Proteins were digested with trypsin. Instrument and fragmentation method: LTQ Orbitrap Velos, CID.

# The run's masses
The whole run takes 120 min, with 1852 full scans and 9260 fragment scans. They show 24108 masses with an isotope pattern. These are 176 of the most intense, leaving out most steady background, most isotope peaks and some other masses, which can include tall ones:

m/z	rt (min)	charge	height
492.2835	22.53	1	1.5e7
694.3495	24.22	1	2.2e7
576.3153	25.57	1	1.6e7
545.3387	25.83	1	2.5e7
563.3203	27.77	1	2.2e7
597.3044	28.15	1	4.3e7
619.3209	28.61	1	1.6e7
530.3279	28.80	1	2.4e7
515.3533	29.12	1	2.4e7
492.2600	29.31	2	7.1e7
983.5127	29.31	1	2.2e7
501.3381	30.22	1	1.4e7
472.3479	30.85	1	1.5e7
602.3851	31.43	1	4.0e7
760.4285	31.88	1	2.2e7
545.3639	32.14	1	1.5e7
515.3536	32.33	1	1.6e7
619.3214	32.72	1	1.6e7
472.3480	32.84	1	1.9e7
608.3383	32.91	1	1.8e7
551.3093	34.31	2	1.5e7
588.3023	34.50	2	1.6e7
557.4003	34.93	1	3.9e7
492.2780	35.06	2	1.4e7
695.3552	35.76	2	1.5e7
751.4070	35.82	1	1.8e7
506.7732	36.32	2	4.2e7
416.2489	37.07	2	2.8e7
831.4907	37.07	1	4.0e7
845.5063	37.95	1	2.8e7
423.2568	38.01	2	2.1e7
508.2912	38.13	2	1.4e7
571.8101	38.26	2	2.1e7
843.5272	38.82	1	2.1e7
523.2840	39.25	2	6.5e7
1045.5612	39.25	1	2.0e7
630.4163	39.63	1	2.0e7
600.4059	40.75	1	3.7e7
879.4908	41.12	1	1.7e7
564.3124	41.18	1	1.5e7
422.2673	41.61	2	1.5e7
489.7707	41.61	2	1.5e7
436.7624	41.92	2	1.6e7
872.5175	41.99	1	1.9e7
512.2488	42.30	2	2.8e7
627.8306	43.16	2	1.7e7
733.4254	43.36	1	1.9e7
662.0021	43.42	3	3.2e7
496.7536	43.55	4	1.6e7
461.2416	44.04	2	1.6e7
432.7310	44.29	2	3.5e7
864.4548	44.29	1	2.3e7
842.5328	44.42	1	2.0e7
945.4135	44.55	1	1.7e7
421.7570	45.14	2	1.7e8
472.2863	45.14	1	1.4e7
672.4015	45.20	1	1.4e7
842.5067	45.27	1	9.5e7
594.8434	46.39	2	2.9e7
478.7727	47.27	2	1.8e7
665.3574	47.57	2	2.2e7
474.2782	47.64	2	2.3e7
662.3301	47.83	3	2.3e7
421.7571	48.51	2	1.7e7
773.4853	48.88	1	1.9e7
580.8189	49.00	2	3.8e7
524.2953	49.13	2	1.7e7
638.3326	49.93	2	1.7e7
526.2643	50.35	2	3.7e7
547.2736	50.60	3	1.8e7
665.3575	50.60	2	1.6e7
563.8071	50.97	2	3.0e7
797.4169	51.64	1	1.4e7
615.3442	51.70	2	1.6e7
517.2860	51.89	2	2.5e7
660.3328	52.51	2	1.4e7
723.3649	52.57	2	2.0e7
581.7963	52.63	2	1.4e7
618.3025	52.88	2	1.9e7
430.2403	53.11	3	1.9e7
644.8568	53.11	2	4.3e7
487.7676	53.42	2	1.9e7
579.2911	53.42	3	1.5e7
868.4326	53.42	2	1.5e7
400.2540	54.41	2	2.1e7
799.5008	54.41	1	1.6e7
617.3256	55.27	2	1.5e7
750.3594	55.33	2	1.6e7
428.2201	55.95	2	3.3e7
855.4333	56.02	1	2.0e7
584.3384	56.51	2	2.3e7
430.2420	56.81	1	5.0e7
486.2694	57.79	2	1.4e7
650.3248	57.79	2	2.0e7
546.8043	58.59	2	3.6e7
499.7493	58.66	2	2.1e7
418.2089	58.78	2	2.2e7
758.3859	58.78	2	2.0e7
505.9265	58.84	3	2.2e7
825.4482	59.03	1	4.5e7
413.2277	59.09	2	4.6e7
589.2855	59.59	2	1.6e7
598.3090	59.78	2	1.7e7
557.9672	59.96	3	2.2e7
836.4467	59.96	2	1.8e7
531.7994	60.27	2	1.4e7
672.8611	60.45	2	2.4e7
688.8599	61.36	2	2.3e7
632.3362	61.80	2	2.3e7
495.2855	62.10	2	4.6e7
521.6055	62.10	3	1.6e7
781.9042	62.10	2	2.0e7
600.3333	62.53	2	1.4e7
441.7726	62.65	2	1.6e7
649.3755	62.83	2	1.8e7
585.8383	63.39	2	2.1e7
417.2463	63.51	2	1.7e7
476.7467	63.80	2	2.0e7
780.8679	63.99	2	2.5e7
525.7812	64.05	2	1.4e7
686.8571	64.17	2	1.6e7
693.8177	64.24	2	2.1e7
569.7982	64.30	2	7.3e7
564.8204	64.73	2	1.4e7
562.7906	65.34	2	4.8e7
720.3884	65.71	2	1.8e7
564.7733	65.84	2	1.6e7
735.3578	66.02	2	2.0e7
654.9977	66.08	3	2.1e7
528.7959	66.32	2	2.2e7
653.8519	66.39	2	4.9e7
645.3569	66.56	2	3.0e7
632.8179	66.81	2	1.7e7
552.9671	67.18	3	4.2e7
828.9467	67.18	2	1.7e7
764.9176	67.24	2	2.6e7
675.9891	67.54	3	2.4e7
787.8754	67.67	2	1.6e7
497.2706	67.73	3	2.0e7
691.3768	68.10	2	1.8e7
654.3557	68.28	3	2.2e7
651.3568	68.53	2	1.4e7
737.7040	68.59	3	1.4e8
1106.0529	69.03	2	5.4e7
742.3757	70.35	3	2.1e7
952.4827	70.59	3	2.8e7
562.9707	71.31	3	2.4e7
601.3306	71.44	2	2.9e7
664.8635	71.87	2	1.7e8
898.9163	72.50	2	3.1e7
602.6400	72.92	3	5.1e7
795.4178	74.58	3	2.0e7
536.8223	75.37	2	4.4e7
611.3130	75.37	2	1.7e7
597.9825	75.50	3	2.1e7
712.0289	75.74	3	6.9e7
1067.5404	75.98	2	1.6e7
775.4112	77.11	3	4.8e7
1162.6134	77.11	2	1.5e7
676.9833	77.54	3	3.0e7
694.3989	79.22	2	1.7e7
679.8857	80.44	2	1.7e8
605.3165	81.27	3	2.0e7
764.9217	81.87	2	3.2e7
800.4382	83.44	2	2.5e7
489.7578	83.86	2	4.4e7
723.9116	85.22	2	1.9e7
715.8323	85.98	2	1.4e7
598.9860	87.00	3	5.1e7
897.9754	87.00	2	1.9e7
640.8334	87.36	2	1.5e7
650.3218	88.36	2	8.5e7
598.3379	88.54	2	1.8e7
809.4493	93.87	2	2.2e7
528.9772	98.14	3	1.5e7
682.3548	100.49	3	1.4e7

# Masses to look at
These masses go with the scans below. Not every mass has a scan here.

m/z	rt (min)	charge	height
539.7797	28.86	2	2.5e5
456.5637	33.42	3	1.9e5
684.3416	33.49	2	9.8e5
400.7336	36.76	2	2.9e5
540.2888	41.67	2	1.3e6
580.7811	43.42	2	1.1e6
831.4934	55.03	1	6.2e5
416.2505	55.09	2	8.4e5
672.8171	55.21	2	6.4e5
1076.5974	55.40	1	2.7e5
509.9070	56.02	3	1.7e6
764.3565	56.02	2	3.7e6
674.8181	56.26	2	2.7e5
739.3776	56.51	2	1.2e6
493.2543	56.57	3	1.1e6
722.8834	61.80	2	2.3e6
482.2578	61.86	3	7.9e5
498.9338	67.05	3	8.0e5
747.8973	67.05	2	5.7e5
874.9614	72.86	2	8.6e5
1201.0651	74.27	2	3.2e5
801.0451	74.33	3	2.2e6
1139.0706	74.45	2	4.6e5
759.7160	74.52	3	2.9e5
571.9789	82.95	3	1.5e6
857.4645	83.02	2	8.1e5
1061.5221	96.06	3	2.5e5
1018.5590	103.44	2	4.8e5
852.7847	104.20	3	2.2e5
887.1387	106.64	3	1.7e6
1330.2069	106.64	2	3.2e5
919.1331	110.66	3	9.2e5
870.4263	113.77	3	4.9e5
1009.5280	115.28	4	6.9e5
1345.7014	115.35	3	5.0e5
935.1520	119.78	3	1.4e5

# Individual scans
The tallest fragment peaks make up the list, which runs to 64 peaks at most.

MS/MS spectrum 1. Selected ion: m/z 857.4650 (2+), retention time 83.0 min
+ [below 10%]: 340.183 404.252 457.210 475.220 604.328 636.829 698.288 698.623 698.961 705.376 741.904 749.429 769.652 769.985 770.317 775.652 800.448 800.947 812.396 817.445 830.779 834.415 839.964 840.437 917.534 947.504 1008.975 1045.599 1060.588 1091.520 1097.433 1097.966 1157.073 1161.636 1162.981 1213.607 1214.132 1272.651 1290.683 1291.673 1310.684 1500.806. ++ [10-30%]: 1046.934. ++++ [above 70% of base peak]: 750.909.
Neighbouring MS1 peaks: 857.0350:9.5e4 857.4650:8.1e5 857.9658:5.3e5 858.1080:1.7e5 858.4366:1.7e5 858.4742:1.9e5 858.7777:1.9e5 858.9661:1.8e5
Possible sequences:
#1 NVPLETILETAEKEK, secure, 99%
Explained peaks: 750.91 [y13++], 1500.81 [y13], 947.50 [y8], 741.90 [y13-H2O++], 834.42 [y7], 705.38 [y6], 1161.64 [y10], 404.25 [y3], 1060.59 [y9], 1272.65 [y11-H2O], 800.95 [y14++ isotope], 1310.68 [b12], 636.83 [y11-H2O++], 604.33 [y5], 1290.68 [y11], 749.43 [b7-H2O], 800.45 [y14++]

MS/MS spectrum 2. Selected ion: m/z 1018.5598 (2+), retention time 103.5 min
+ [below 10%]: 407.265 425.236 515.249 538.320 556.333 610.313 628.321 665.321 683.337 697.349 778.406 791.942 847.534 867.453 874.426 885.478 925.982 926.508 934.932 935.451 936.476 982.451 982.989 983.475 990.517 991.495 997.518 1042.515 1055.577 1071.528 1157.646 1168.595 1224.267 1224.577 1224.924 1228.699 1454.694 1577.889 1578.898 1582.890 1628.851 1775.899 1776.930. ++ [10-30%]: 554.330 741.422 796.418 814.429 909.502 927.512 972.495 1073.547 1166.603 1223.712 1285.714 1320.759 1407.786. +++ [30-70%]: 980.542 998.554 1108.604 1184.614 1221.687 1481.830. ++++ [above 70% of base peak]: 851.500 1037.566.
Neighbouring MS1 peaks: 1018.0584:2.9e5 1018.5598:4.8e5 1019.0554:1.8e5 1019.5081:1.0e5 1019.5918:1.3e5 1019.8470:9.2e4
Possible sequences:
#1 IAGESGLSVLAGEPSLFFLK with an M+1 precursor, secure, 99%
Explained peaks: 1037.57 [y9], 851.50 [y7], 1108.60 [y10], 1221.69 [y11], 980.54 [y8], 998.55 [b11], 1184.61 [b13], 927.51 [b10], 814.43 [b9], 796.42 [b9-H2O], 1407.79 [y13], 1166.60 [b13-H2O], 909.50 [b10-H2O], 1320.76 [y12], 554.33 [y4], 1055.58 [b12], 1628.85 [b17], 407.27 [y3], 697.35 [b8-H2O], 1578.90 [y15 isotope], 1776.93 [y17-NH3], 610.31 [b7-H2O], 1577.89 [y15], 515.25 [b6]

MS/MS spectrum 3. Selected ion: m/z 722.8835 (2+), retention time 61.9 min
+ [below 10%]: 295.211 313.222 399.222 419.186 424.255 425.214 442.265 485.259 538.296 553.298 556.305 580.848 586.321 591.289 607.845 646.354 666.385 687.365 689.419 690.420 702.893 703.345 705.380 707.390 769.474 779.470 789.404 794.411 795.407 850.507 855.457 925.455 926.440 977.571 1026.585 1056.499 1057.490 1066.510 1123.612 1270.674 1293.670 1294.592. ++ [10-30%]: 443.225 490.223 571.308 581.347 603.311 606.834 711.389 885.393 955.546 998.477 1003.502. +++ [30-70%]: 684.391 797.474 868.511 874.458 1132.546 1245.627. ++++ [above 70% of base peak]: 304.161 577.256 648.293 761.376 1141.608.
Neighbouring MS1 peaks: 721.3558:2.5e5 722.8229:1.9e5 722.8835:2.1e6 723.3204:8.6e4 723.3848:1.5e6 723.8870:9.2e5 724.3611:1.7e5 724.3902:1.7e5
Possible sequences:
#1 AKIEEILASADER, secure, 99%
Explained peaks: 648.29 [y6], 577.26 [y5], 761.38 [y7], 1141.61 [b11], 304.16 [y2], 797.47 [b7], 868.51 [b8], 684.39 [b6], 1245.63 [y11], 1132.55 [y10], 874.46 [y8], 1003.50 [y9], 490.22 [y4], 955.55 [b9], 571.31 [b5], 1026.59 [b10], 419.19 [y3], 313.22 [b3], 442.27 [b4], 666.39 [b6-H2O], 553.30 [b5-H2O], 424.26 [b4-H2O], 779.47 [b7-H2O], 295.21 [b3-H2O], 687.37 [y12++], 850.51 [b8-H2O], 485.26 [int. IEEI]

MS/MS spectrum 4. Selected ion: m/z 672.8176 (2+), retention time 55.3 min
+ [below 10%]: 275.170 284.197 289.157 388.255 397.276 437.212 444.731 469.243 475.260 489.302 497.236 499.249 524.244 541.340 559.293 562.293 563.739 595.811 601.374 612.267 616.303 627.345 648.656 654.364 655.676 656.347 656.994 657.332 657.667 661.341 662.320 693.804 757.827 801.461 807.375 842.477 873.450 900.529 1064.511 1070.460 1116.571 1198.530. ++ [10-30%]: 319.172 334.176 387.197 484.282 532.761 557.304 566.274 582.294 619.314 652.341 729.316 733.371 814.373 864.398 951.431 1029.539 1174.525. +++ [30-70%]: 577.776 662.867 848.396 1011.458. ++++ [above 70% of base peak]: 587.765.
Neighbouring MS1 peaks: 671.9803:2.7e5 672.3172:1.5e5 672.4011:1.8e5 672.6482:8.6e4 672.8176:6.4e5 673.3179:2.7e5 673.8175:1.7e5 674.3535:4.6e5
Possible sequences:
#1 GIYYDDETLGAK, secure, 99%
Explained peaks: 587.77 [y10++], 1011.46 [y9], 848.40 [y8], 1174.53 [y10], 334.18 [b3], 733.37 [y7], 612.27 [b5], 497.24 [b4], 275.17 [y3], 469.24 [a4], 1070.46 [b9], 489.30 [y5], 388.26 [y4], 1198.53 [b11]

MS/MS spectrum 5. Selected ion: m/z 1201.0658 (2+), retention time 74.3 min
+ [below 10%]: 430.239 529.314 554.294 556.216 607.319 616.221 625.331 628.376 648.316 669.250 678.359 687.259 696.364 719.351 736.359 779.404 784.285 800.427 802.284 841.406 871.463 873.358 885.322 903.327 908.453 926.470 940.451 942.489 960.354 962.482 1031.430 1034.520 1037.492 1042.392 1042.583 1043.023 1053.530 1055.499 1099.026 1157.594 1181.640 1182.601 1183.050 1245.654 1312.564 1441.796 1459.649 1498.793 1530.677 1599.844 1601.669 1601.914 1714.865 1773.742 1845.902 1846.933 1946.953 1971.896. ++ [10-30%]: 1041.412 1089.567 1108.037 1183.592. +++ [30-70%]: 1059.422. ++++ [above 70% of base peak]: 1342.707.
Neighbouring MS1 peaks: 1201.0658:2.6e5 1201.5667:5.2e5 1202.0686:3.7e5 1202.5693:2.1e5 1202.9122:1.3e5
Possible sequences:
#1 AN(+0.98)MHTMDTGVPGVFAAGDVVTGPR, secure, 98%
Explained peaks: 1342.71 [y14], 1059.42 [b10], 1108.04 [y22++], 1089.57 [y11], 1041.41 [b10-H2O], 1599.84 [y17], 802.28 [b7], 1498.79 [y16], 628.38 [y6], 1031.43 [a10], 960.35 [b9], 1099.03 [y22-H2O++], 1312.56 [b13], 1042.39 [b10-NH3], 942.49 [y10], 871.46 [y9], 800.43 [y8], 1714.87 [y18], 903.33 [b8], 1459.65 [b14], 1773.74 [b18], 1845.90 [y19], 1441.80 [y15], 556.22 [b5], 687.26 [b6], 1530.68 [b15], 885.32 [b8-H2O], 430.24 [y4], 784.29 [b7-H2O], 1971.90 [b20], 1245.65 [y13], 529.31 [y5], 1946.95 [y20], 669.25 [b6-H2O]

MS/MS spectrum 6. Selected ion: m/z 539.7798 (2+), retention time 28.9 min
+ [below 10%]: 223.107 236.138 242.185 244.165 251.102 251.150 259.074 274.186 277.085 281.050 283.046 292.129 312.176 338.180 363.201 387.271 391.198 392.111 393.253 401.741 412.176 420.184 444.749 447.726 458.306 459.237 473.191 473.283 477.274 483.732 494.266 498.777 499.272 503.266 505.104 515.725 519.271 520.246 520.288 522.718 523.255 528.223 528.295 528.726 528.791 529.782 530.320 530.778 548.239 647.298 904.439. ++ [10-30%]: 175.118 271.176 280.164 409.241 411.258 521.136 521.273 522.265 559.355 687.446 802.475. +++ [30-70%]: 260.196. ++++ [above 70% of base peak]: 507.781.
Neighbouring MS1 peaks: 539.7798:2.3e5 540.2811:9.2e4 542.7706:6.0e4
Possible sequences:
#1 M(+15.99)EN(+0.98)KTAIVR, secure, 99%
Explained peaks: 507.78 [precursor-CH4SO++], 175.12 [y1], 559.36 [y5], 802.48 [y7], 687.45 [y6], 271.18 [y5-H2O++], 458.31 [y4], 392.11 [b3], 530.78 [precursor-H2O++], 401.74 [y7++], 274.19 [y2], 277.09 [b2], 259.07 [b2-H2O], 387.27 [y3], 904.44 [b8]

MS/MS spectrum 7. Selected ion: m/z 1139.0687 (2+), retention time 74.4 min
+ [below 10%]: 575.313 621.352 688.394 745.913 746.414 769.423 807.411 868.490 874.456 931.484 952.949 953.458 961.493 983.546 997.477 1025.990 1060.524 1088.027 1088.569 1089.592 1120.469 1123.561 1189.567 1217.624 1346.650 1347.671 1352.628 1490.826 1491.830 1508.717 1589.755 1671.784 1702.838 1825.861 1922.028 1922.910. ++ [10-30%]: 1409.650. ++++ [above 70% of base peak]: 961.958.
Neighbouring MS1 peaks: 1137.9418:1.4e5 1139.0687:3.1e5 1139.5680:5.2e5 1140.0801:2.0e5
Possible sequences:
#1 LIGAPPGYVGYEEGGQ(+0.98)LTEAVR, probable, 95%
Explained peaks: 961.96 [y18++], 1409.65 [y13], 1025.99 [y20++], 1508.72 [y14], 868.49 [b9], 1922.91 [y18], 769.42 [b8], 931.48 [y9], 997.48 [y19++], 1189.57 [y11], 1825.86 [y17], 1060.52 [y10], 953.46 [y18-H2O++ isotope], 1088.57 [b11], 688.39 [y6], 1352.63 [y12], 952.95 [y18-H2O++], 1346.65 [b13], 575.31 [y5], 1217.62 [b12], 1671.78 [y15], 1589.76 [b16], 874.46 [y8], 1702.84 [b17]

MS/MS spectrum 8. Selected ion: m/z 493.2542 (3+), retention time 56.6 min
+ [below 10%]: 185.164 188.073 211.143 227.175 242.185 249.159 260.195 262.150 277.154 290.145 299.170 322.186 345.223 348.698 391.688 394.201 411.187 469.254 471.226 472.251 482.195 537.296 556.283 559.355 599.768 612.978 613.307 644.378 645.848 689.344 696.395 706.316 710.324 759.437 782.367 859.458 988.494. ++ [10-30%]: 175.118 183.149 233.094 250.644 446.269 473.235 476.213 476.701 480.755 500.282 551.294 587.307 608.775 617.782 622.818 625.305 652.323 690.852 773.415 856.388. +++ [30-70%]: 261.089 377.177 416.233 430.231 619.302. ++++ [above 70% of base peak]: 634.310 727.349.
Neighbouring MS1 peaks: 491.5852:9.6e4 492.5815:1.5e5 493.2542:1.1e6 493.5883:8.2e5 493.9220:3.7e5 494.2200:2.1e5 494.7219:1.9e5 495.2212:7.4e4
Possible sequences:
#1 PIEKDLYEISDR, secure, 99%
Explained peaks: 634.31 [y10++], 377.18 [y3], 619.30 [y5], 430.23 [b7++], 625.31 [y10-H2O++], 690.85 [y11++], 175.12 [y1], 551.29 [b9++], 183.15 [a2], 652.32 [b11++], 473.24 [y4-NH3], 472.25 [y4-H2O], 211.14 [b2], 290.15 [y2], 988.49 [b8], 249.16 [int. LY-CO], 859.46 [b7], 696.40 [b6], 391.69 [y6++], 782.37 [y6], 348.70 [b6++], 277.15 [int. LY]

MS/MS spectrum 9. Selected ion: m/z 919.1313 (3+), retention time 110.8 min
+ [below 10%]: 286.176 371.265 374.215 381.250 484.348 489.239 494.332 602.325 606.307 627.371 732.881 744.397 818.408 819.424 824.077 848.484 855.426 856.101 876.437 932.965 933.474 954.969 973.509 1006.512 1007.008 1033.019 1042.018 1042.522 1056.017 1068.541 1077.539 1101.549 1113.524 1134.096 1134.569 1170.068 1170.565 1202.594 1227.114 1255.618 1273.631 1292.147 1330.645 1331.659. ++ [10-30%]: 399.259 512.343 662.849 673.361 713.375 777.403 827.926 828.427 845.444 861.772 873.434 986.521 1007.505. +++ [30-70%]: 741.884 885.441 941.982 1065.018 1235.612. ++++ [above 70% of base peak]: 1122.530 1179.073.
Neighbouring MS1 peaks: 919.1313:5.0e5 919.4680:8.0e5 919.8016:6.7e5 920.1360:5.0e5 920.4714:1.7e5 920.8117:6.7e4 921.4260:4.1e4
Possible sequences:
#1 TAIILDDMIDTAGTITHGATAAIDAGAR, secure, 99%
Explained peaks: 1122.53 [y23++], 1179.07 [y24++], 1235.61 [y25++], 885.44 [y19++], 741.88 [y16++], 941.98 [y20++], 1065.02 [y22++], 861.77 [y26+++], 1007.51 [y21++], 828.43 [y9-NH3], 986.52 [b9], 713.38 [y15++], 399.26 [b4], 873.43 [b8], 845.44 [y9], 777.40 [y17++], 827.93 [y18++], 512.34 [b5], 673.36 [y7], 662.85 [y14++], 1170.57 [y24-NH3++], 602.33 [y6], 876.44 [y19-H2O++], 1255.62 [b26++], 744.40 [y8], 824.08 [y25+++], 1292.15 [y26++], 627.37 [b6], 1077.54 [b22++], 606.31 [y13++], 1273.63 [b12], 1227.11 [b25++], 1101.55 [b10], 494.33 [b5-H2O], 1113.52 [y23-H2O++], 855.43 [b8-H2O], 1170.07 [y24-H2O++], 1042.52 [b21++ isotope], 489.24 [y5], 374.22 [y4], 732.88 [y16-H2O++], 933.47 [y20-NH3++], 286.18 [b3], 1033.02 [b21-H2O++], 973.51 [y11], 1202.59 [b11], 381.25 [b4-H2O], 1042.02 [b21++], 371.27 [a4], 484.35 [a5], 1331.66 [b13 isotope], 1056.02 [y22-H2O++], 1330.65 [b13], 1068.54 [b22-H2O++]

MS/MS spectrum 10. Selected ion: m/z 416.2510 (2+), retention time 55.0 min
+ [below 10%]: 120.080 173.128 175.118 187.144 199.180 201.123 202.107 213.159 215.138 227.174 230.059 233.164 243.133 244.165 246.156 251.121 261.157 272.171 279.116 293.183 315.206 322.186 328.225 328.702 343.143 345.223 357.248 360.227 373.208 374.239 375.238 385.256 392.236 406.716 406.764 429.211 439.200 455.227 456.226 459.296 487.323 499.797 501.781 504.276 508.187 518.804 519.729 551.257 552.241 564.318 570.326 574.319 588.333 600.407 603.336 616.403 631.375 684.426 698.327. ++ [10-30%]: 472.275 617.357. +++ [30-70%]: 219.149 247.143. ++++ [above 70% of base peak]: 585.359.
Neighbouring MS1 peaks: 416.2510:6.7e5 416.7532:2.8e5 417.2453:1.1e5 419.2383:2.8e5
Possible sequences:
#1 FVLVEPK, probable, 95%
Explained peaks: 585.36 [y5], 219.15 [a2], 247.14 [b2], 472.28 [y4], 360.23 [b3], 244.17 [y2], 120.08 [immonium F], 373.21 [y3], 588.33 [b5], 459.30 [b4], 570.33 [b5-H2O], 684.43 [y6], 293.18 [y5++], 213.16 [int. VL]

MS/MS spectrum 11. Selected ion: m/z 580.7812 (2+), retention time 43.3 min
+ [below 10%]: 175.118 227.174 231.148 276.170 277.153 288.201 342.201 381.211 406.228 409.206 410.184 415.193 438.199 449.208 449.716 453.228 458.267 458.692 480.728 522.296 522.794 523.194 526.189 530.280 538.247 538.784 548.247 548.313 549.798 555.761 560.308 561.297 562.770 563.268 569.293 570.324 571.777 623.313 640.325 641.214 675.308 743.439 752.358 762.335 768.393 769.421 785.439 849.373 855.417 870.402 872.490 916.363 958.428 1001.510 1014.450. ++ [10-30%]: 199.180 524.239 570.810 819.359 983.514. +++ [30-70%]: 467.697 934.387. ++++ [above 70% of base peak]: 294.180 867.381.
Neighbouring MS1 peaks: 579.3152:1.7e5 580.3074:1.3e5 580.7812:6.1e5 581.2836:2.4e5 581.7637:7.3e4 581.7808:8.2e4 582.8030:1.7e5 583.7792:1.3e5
Possible sequences:
#1 LLDGSHQ(+0.98)DFK, secure, 99%
Explained peaks: 867.38 [b8], 294.18 [y2], 934.39 [y8], 467.70 [y8++], 819.36 [y7], 524.24 [y9++], 199.18 [a2], 342.20 [b3], 276.17 [y2-H2O], 849.37 [b8-H2O], 675.31 [y5], 1014.45 [b9], 227.17 [b2], 538.25 [y4], 752.36 [b7], 410.18 [y7++], 623.31 [b6], 409.21 [y3], 762.34 [y6], 458.69 [y8-H2O++], 571.78 [precursor-H2O++], 277.15 [y2-NH3], 381.21 [b4-H2O]

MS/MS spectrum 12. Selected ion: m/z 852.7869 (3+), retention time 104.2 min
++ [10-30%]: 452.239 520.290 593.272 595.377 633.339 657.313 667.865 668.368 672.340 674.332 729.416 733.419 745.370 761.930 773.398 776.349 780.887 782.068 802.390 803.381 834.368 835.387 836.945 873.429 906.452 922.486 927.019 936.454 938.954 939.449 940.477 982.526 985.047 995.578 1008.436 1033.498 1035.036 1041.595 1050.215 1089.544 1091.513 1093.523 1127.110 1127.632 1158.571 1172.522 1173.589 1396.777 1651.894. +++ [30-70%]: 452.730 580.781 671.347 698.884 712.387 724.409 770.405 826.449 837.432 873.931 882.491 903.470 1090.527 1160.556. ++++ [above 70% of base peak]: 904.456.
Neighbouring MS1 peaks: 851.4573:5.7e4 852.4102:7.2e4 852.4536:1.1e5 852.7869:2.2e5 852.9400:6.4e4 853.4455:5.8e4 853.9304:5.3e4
Possible sequences:
#1 VELGEAIGIIAAQSIGEPGTQ(+0.98)LTMR with an M+1 precursor, probable, 85%
Explained peaks: 904.46 [y8], 882.49 [b9], 1090.53 [y10], 837.43 [y16++], 452.73 [y8++], 712.39 [b7], 995.58 [b10], 780.89 [y15++], 1033.50 [y9], 922.49 [y18++], 745.37 [y14++], 1651.89 [b17], 520.29 [y4]

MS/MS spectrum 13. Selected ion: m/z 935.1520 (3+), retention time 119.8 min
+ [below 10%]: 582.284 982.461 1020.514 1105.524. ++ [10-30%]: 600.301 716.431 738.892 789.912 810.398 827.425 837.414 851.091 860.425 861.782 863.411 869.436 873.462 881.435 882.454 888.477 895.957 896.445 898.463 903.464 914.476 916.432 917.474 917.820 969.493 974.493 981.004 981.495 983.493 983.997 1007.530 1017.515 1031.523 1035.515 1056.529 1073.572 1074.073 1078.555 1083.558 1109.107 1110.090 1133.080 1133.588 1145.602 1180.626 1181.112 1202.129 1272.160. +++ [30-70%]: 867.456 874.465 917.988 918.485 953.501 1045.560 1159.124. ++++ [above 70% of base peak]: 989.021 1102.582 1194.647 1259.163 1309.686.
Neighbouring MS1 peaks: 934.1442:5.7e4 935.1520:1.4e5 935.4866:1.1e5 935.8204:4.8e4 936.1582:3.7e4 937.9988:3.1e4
Possible sequences:
#1 NATEALNLAASGLTSMLKEGDEVLISR, secure, 99%
Explained peaks: 1102.58 [y21++], 1259.16 [y24++], 989.02 [y19++], 1194.65 [y23++], 1309.69 [y25++], 874.47 [y16++], 1159.12 [y22++], 918.49 [y17++ isotope], 953.50 [y18++], 917.99 [y17++], 1045.56 [y20++], 873.46 [y25+++], 827.43 [b8], 1056.53 [b11], 716.43 [y6], 898.46 [b9], 881.44 [b9-NH3], 810.40 [b8-NH3], 738.89 [y13++], 888.48 [y8], 969.49 [b10], 1017.52 [y9], 1035.52 [b21-H2O++], 600.30 [b6], 582.28 [b6-H2O]

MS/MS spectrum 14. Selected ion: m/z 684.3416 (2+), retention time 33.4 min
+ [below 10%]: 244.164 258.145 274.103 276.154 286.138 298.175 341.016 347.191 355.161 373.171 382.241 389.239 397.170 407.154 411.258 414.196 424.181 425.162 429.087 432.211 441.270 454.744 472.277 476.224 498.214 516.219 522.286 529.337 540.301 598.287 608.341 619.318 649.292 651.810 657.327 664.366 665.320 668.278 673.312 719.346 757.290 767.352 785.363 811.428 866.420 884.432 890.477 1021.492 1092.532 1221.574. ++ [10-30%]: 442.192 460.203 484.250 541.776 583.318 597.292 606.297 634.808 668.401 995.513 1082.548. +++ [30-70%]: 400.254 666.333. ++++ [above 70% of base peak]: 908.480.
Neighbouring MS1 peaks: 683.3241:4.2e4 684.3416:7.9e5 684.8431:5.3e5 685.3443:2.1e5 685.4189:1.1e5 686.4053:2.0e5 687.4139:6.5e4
Possible sequences:
#1 VGESSPEVVHAEK, secure, 99%
Explained peaks: 908.48 [y8], 484.25 [y4], 634.81 [y12++], 583.32 [y5], 995.51 [y9], 541.78 [y10++], 606.30 [y11++], 442.19 [b5-H2O], 597.29 [y11-H2O++], 1082.55 [y10], 460.20 [b5], 1021.49 [b10], 347.19 [y3], 884.43 [b9], 785.36 [b8], 1221.57 [b12], 454.74 [y8++], 1092.53 [b11], 373.17 [b4], 286.14 [b3], 866.42 [b9-H2O], 274.10 [int. GES], 276.15 [y2], 355.16 [b4-H2O], 432.21 [a5], 258.15 [a3], 890.48 [y8-H2O], 811.43 [y7], 767.35 [b8-H2O]

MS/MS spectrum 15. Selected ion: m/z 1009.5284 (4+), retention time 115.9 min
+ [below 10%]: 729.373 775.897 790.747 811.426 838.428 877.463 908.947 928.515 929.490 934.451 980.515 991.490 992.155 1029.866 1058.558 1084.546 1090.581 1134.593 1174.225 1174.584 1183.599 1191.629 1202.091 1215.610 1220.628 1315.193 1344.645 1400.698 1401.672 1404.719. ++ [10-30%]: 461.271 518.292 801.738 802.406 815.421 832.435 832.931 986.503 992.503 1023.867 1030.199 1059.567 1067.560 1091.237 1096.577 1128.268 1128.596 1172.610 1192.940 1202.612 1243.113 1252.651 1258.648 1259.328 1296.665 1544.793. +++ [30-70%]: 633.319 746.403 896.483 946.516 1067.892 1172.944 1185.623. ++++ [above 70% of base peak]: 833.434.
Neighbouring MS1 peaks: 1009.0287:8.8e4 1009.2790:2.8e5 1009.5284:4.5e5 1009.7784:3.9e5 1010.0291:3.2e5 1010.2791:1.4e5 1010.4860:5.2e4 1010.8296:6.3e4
Possible sequences:
#1 KAIENVEGPIRDAVEGLPAEDQALIDETLISLDGSLNK with an M+2 precursor, probable, 90%
Explained peaks: 833.43 [y8], 896.48 [b17++], 1067.89 [b30+++ isotope], 946.52 [y9], 633.32 [y6], 746.40 [y7], 1172.94 [b33+++ isotope], 1067.56 [b30+++], 518.29 [y5], 1030.20 [b29+++ isotope], 1258.65 [b24++], 1096.58 [b31+++], 1172.61 [b33+++], 815.42 [y8-H2O], 801.74 [b23+++], 461.27 [y4], 929.49 [y9-NH3], 1220.63 [b35+++], 1029.87 [b29+++], 928.52 [y9-H2O], 1315.19 [b25++], 729.37 [y7-NH3], 811.43 [b15++], 1404.72 [y13]

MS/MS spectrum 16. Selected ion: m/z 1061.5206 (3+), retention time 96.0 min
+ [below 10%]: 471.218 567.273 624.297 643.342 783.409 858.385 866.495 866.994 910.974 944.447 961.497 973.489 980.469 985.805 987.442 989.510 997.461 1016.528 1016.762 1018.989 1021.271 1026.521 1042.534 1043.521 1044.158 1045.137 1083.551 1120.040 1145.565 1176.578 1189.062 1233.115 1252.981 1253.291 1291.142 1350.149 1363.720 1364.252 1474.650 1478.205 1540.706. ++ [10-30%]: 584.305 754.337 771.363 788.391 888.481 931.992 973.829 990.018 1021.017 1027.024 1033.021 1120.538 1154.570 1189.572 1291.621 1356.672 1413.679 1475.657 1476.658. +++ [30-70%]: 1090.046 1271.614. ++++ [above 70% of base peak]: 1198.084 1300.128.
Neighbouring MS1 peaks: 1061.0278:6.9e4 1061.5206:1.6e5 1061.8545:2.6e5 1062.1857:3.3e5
Possible sequences:
#1 INENLGFSENSDSPISEDELLTNFLTKR, probable, 90%
Explained peaks: 1300.13 [y23++], 1198.08 [y21++], 1271.61 [y22++], 1090.05 [y19++], 931.99 [y16++], 1154.57 [y20++], 1356.67 [y24++], 771.36 [b7-NH3], 1033.02 [y18++], 888.48 [y15++], 990.02 [y17++ isotope], 584.31 [b5], 788.39 [b7], 1291.62 [y23-NH3++], 1413.68 [y25++], 1189.57 [y21-NH3++], 471.22 [b4], 985.81 [y26+++], 783.41 [y13++], 624.30 [b6-NH3], 989.51 [y17++], 1145.57 [y20-H2O++], 1189.06 [y21-H2O++], 987.44 [b9-NH3], 567.27 [b5-NH3], 1478.21 [y26++], 858.39 [b8-NH3]

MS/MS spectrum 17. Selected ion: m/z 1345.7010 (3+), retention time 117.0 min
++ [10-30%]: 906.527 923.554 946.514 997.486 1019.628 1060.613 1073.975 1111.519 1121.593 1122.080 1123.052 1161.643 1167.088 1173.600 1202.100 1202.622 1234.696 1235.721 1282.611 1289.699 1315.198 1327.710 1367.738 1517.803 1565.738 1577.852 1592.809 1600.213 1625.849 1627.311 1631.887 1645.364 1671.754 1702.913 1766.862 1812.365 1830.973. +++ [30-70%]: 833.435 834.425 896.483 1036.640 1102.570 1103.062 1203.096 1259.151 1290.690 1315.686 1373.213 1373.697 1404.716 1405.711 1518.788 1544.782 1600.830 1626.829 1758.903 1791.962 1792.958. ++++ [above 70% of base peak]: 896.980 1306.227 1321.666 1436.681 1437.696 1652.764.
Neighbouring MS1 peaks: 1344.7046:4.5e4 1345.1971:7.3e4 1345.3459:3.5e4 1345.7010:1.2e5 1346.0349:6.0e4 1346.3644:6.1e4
Possible sequences:
#1 KAIENVEGPIRDAVEGLPAEDQ(+0.98)ALIDETLISLDGSLNK with an M+1 precursor, favoured, 70%
#2 KAIEN(+0.98)VEGPIRDAVEGLPAEDQALIDETLISLDGSLNK with an M+1 precursor, outside chance, 10%
#3 KAIENVEGPIRDAVEGLPAEDQALIDETLISLDGSLN(+0.98)K with an M+1 precursor, outside chance, 5%
Explained peaks, taking the likeliest candidate: 1437.70 [b27++], 896.98 [b17++ isotope], 1405.71 [y27-NH3++], 1315.69 [b25++], 1792.96 [b17 isotope], 1758.90 [b33++], 1259.15 [b24++], 833.44 [y8], 896.48 [b17++], 1791.96 [b17], 1373.21 [b26++], 1404.72 [y13], 1544.78 [b29++], 1102.57 [b21++], 1625.85 [y31++], 1122.08 [y21++], 1592.81 [b30-NH3++], 946.51 [y9], 1517.80 [y14], 1202.62 [b23++], 1167.09 [b22++], 1289.70 [y12], 1830.97 [y17]

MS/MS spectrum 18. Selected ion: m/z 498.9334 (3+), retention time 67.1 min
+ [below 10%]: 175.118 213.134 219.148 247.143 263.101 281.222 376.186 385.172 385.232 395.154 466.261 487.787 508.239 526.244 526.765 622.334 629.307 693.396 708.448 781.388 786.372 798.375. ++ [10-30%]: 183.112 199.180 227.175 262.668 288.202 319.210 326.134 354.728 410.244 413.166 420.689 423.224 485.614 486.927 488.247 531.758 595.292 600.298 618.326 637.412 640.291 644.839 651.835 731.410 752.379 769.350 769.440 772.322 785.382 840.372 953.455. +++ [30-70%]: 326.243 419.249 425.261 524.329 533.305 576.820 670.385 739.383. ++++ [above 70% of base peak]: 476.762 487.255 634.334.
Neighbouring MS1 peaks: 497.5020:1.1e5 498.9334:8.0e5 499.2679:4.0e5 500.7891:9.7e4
Possible sequences:
#1 QVDSLDEALVHIR, secure, 99%
Explained peaks: 634.33 [y11++], 476.76 [y8++], 524.33 [y4], 576.82 [y10++], 533.31 [y9++], 425.26 [y3], 419.25 [y7++], 354.73 [y6++], 840.37 [b8-H2O], 288.20 [y2], 640.29 [b6-H2O], 637.41 [y5], 595.29 [b11-H2O++], 319.21 [y5++], 413.17 [b4-NH3], 262.67 [y4++], 423.22 [y11+++], 953.46 [b9-H2O], 410.24 [y7-H2O++], 651.84 [b12-H2O++], 326.13 [b3-NH3], 175.12 [y1], 213.13 [y3++], 526.24 [b5-NH3], 708.45 [y6]

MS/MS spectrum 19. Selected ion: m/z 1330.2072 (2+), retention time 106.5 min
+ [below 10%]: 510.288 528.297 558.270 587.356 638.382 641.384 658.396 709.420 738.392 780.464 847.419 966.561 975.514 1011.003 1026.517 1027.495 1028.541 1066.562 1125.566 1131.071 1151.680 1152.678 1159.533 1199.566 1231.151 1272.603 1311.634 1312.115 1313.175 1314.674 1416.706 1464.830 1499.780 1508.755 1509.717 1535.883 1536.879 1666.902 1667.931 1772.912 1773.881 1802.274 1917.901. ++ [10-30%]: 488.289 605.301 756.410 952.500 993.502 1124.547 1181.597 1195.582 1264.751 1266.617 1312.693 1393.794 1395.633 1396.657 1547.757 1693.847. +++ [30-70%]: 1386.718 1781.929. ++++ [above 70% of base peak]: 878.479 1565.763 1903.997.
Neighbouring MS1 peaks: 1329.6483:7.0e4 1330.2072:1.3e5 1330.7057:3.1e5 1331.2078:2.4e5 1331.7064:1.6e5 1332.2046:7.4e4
Possible sequences:
#1 VVVTEIDPIKGLEAAMDGYAVMPIK, secure, 99%
Explained peaks: 878.48 [y8], 1904.00 [y18], 1565.76 [y15], 1781.93 [b17], 952.50 [y18++], 1266.62 [y12], 1393.79 [b13], 756.41 [b7], 1693.85 [y16], 488.29 [y4], 1195.58 [y11], 1547.76 [y15-H2O], 1264.75 [b12], 1124.55 [y10], 993.50 [y9], 1181.60 [y22++], 1536.88 [b15 isotope], 1231.15 [y23++], 658.40 [y6], 1464.83 [b14], 1535.88 [b15], 1508.76 [y14], 1066.56 [y20++], 1666.90 [b16], 966.56 [b9], 587.36 [y5], 528.30 [b5], 847.42 [y16++], 641.38 [b6], 738.39 [b7-H2O], 1152.68 [b11 isotope], 510.29 [b5-H2O], 1151.68 [b11], 1131.07 [y21++], 638.38 [int. PIKGLE]

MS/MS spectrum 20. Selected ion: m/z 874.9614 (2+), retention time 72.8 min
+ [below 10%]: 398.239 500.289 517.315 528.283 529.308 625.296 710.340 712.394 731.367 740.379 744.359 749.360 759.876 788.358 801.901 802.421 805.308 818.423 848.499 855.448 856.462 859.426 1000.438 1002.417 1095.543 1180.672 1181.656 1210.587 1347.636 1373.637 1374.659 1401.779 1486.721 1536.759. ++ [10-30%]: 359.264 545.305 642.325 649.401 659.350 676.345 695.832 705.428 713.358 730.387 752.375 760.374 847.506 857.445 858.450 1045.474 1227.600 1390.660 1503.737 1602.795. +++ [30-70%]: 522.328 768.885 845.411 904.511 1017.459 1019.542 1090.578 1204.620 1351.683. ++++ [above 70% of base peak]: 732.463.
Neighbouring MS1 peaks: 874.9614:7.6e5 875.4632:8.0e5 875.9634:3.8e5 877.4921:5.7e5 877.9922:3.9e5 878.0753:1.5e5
Possible sequences:
#1 LVGQFNADGDPIYIVK, secure, 99%
Explained peaks: 732.46 [y6], 1019.54 [y9], 768.89 [y14++], 904.51 [y8], 1204.62 [y11], 1017.46 [b10], 522.33 [y4], 1090.58 [y10], 1351.68 [y12], 845.41 [b8], 713.36 [b7-NH3], 1390.66 [b13], 1227.60 [b12], 1503.74 [b14], 359.26 [y3], 760.37 [y14-NH3++], 545.31 [b5], 642.33 [b6-NH3], 730.39 [b7], 676.35 [y12++], 659.35 [b6], 1602.80 [b15], 398.24 [b4], 818.42 [y15++], 1536.76 [y14], 1000.44 [b10-NH3], 759.88 [y14-H2O++], 528.28 [b5-NH3], 731.37 [y13-H2O++], 740.38 [y13++], 1486.72 [b14-NH3], 1373.64 [b13-NH3], 1210.59 [b12-NH3], 517.32 [a5]

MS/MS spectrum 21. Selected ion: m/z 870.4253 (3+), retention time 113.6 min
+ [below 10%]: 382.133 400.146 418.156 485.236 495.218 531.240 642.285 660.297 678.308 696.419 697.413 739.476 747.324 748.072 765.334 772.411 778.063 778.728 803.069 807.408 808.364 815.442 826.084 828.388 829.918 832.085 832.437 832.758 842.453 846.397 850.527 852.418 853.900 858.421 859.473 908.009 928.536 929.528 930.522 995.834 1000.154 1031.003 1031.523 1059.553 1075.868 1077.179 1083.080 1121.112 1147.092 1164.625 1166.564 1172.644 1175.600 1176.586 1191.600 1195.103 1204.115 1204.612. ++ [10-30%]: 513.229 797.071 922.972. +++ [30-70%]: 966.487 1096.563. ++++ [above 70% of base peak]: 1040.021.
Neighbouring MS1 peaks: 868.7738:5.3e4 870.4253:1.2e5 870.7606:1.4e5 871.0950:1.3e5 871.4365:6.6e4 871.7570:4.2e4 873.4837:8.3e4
Possible sequences:
#1 DSGGTIFSVSDEEILEAYHLLASR, secure, 99%
Explained peaks: 1040.02 [y18++], 966.49 [y17++], 1096.56 [y19++], 513.23 [b6-H2O], 922.97 [y16++], 531.24 [b6], 660.30 [b7-H2O], 1147.09 [y20++], 678.31 [b7], 846.40 [b9-H2O], 1204.61 [y22++ isotope], 829.92 [y14++], 400.15 [b5-H2O], 418.16 [b5], 1175.60 [y21++], 1204.12 [y22++], 765.33 [b8], 930.52 [y8], 859.47 [y7], 747.32 [b8-H2O], 772.41 [y13++], 1031.52 [y18-NH3++], 1031.00 [y18-H2O++], 1059.55 [y9], 1195.10 [y22-H2O++], 696.42 [y6], 1172.64 [y10], 842.45 [y7-NH3], 832.09 [y23+++]

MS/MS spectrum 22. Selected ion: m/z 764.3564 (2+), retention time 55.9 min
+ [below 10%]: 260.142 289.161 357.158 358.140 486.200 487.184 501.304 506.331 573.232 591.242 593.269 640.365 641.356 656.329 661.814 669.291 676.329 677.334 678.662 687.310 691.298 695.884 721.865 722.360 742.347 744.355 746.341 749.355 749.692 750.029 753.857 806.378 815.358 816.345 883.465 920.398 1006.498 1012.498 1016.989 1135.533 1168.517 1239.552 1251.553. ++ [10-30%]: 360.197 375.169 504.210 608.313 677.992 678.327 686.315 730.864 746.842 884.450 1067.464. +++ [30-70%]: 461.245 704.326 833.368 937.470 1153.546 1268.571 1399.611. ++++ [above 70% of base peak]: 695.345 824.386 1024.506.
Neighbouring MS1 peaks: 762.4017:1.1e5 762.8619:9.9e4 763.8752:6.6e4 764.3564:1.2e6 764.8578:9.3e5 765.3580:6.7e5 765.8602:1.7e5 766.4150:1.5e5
Possible sequences:
#1 KMDESIESFTAGGR, secure, 99%
Explained peaks: 824.39 [y8], 695.35 [y7], 1024.51 [y10], 1268.57 [y12], 1399.61 [y13], 1153.55 [y11], 937.47 [y9], 704.33 [b6], 833.37 [b7], 461.25 [y5], 608.31 [y6], 375.17 [b3], 504.21 [b4], 360.20 [y4], 686.32 [b6-H2O], 1067.46 [b9], 289.16 [y3], 591.24 [b5], 486.20 [b4-H2O], 920.40 [b8], 806.38 [y8-H2O], 1239.55 [b11], 1168.52 [b10], 1135.53 [y11-H2O], 357.16 [b3-H2O], 816.35 [b7-NH3], 815.36 [b7-H2O], 573.23 [b5-H2O], 1006.50 [y10-H2O], 358.14 [b3-NH3], 677.33 [y7-H2O], 1251.55 [y12-NH3], 260.14 [b2], 487.18 [b4-NH3], 691.30 [y13-H2O++], 676.33 [a6]

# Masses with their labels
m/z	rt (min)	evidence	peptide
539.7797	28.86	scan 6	M(+15.99)EN(+0.98)KTAIVR
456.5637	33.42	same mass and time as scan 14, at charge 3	VGESSPEVVHAEK
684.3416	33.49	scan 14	VGESSPEVVHAEK
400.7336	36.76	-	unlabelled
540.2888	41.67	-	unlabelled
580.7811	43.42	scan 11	LLDGSHQ(+0.98)DFK
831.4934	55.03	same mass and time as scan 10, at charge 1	FVLVEPK
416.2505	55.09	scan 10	FVLVEPK
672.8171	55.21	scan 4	GIYYDDETLGAK
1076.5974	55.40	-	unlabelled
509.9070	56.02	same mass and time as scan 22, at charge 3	KMDESIESFTAGGR
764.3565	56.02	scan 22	KMDESIESFTAGGR
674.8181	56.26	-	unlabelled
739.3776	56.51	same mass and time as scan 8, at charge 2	PIEKDLYEISDR
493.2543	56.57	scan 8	PIEKDLYEISDR
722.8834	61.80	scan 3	AKIEEILASADER
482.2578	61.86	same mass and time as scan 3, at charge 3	AKIEEILASADER
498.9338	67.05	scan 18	QVDSLDEALVHIR
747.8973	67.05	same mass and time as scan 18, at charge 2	QVDSLDEALVHIR
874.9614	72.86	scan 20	LVGQFNADGDPIYIVK
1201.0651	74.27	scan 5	AN(+0.98)MHTMDTGVPGVFAAGDVVTGPR
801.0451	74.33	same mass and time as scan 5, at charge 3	AN(+0.98)MHTMDTGVPGVFAAGDVVTGPR
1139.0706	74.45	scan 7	LIGAPPGYVGYEEGGQ(+0.98)LTEAVR
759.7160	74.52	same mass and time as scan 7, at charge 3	LIGAPPGYVGYEEGGQ(+0.98)LTEAVR
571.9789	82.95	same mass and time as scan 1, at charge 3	NVPLETILETAEKEK
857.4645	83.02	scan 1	NVPLETILETAEKEK
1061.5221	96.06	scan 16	INENLGFSENSDSPISEDELLTNFLTKR
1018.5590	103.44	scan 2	IAGESGLSVLAGEPSLFFLK with an M+1 precursor
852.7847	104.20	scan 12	VELGEAIGIIAAQSIGEPGTQ(+0.98)LTMR with an M+1 precursor
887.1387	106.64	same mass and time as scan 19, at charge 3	VVVTEIDPIKGLEAAMDGYAVMPIK
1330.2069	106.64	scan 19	VVVTEIDPIKGLEAAMDGYAVMPIK
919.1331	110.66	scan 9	TAIILDDMIDTAGTITHGATAAIDAGAR
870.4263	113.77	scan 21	DSGGTIFSVSDEEILEAYHLLASR
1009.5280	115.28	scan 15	KAIENVEGPIRDAVEGLPAEDQALIDETLISLDGSLNK with an M+2 precursor
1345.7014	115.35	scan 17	KAIENVEGPIRDAVEGLPAEDQ(+0.98)ALIDETLISLDGSLNK with an M+1 precursor (uncertain)
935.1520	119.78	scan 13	NATEALNLAASGLTSMLKEGDEVLISR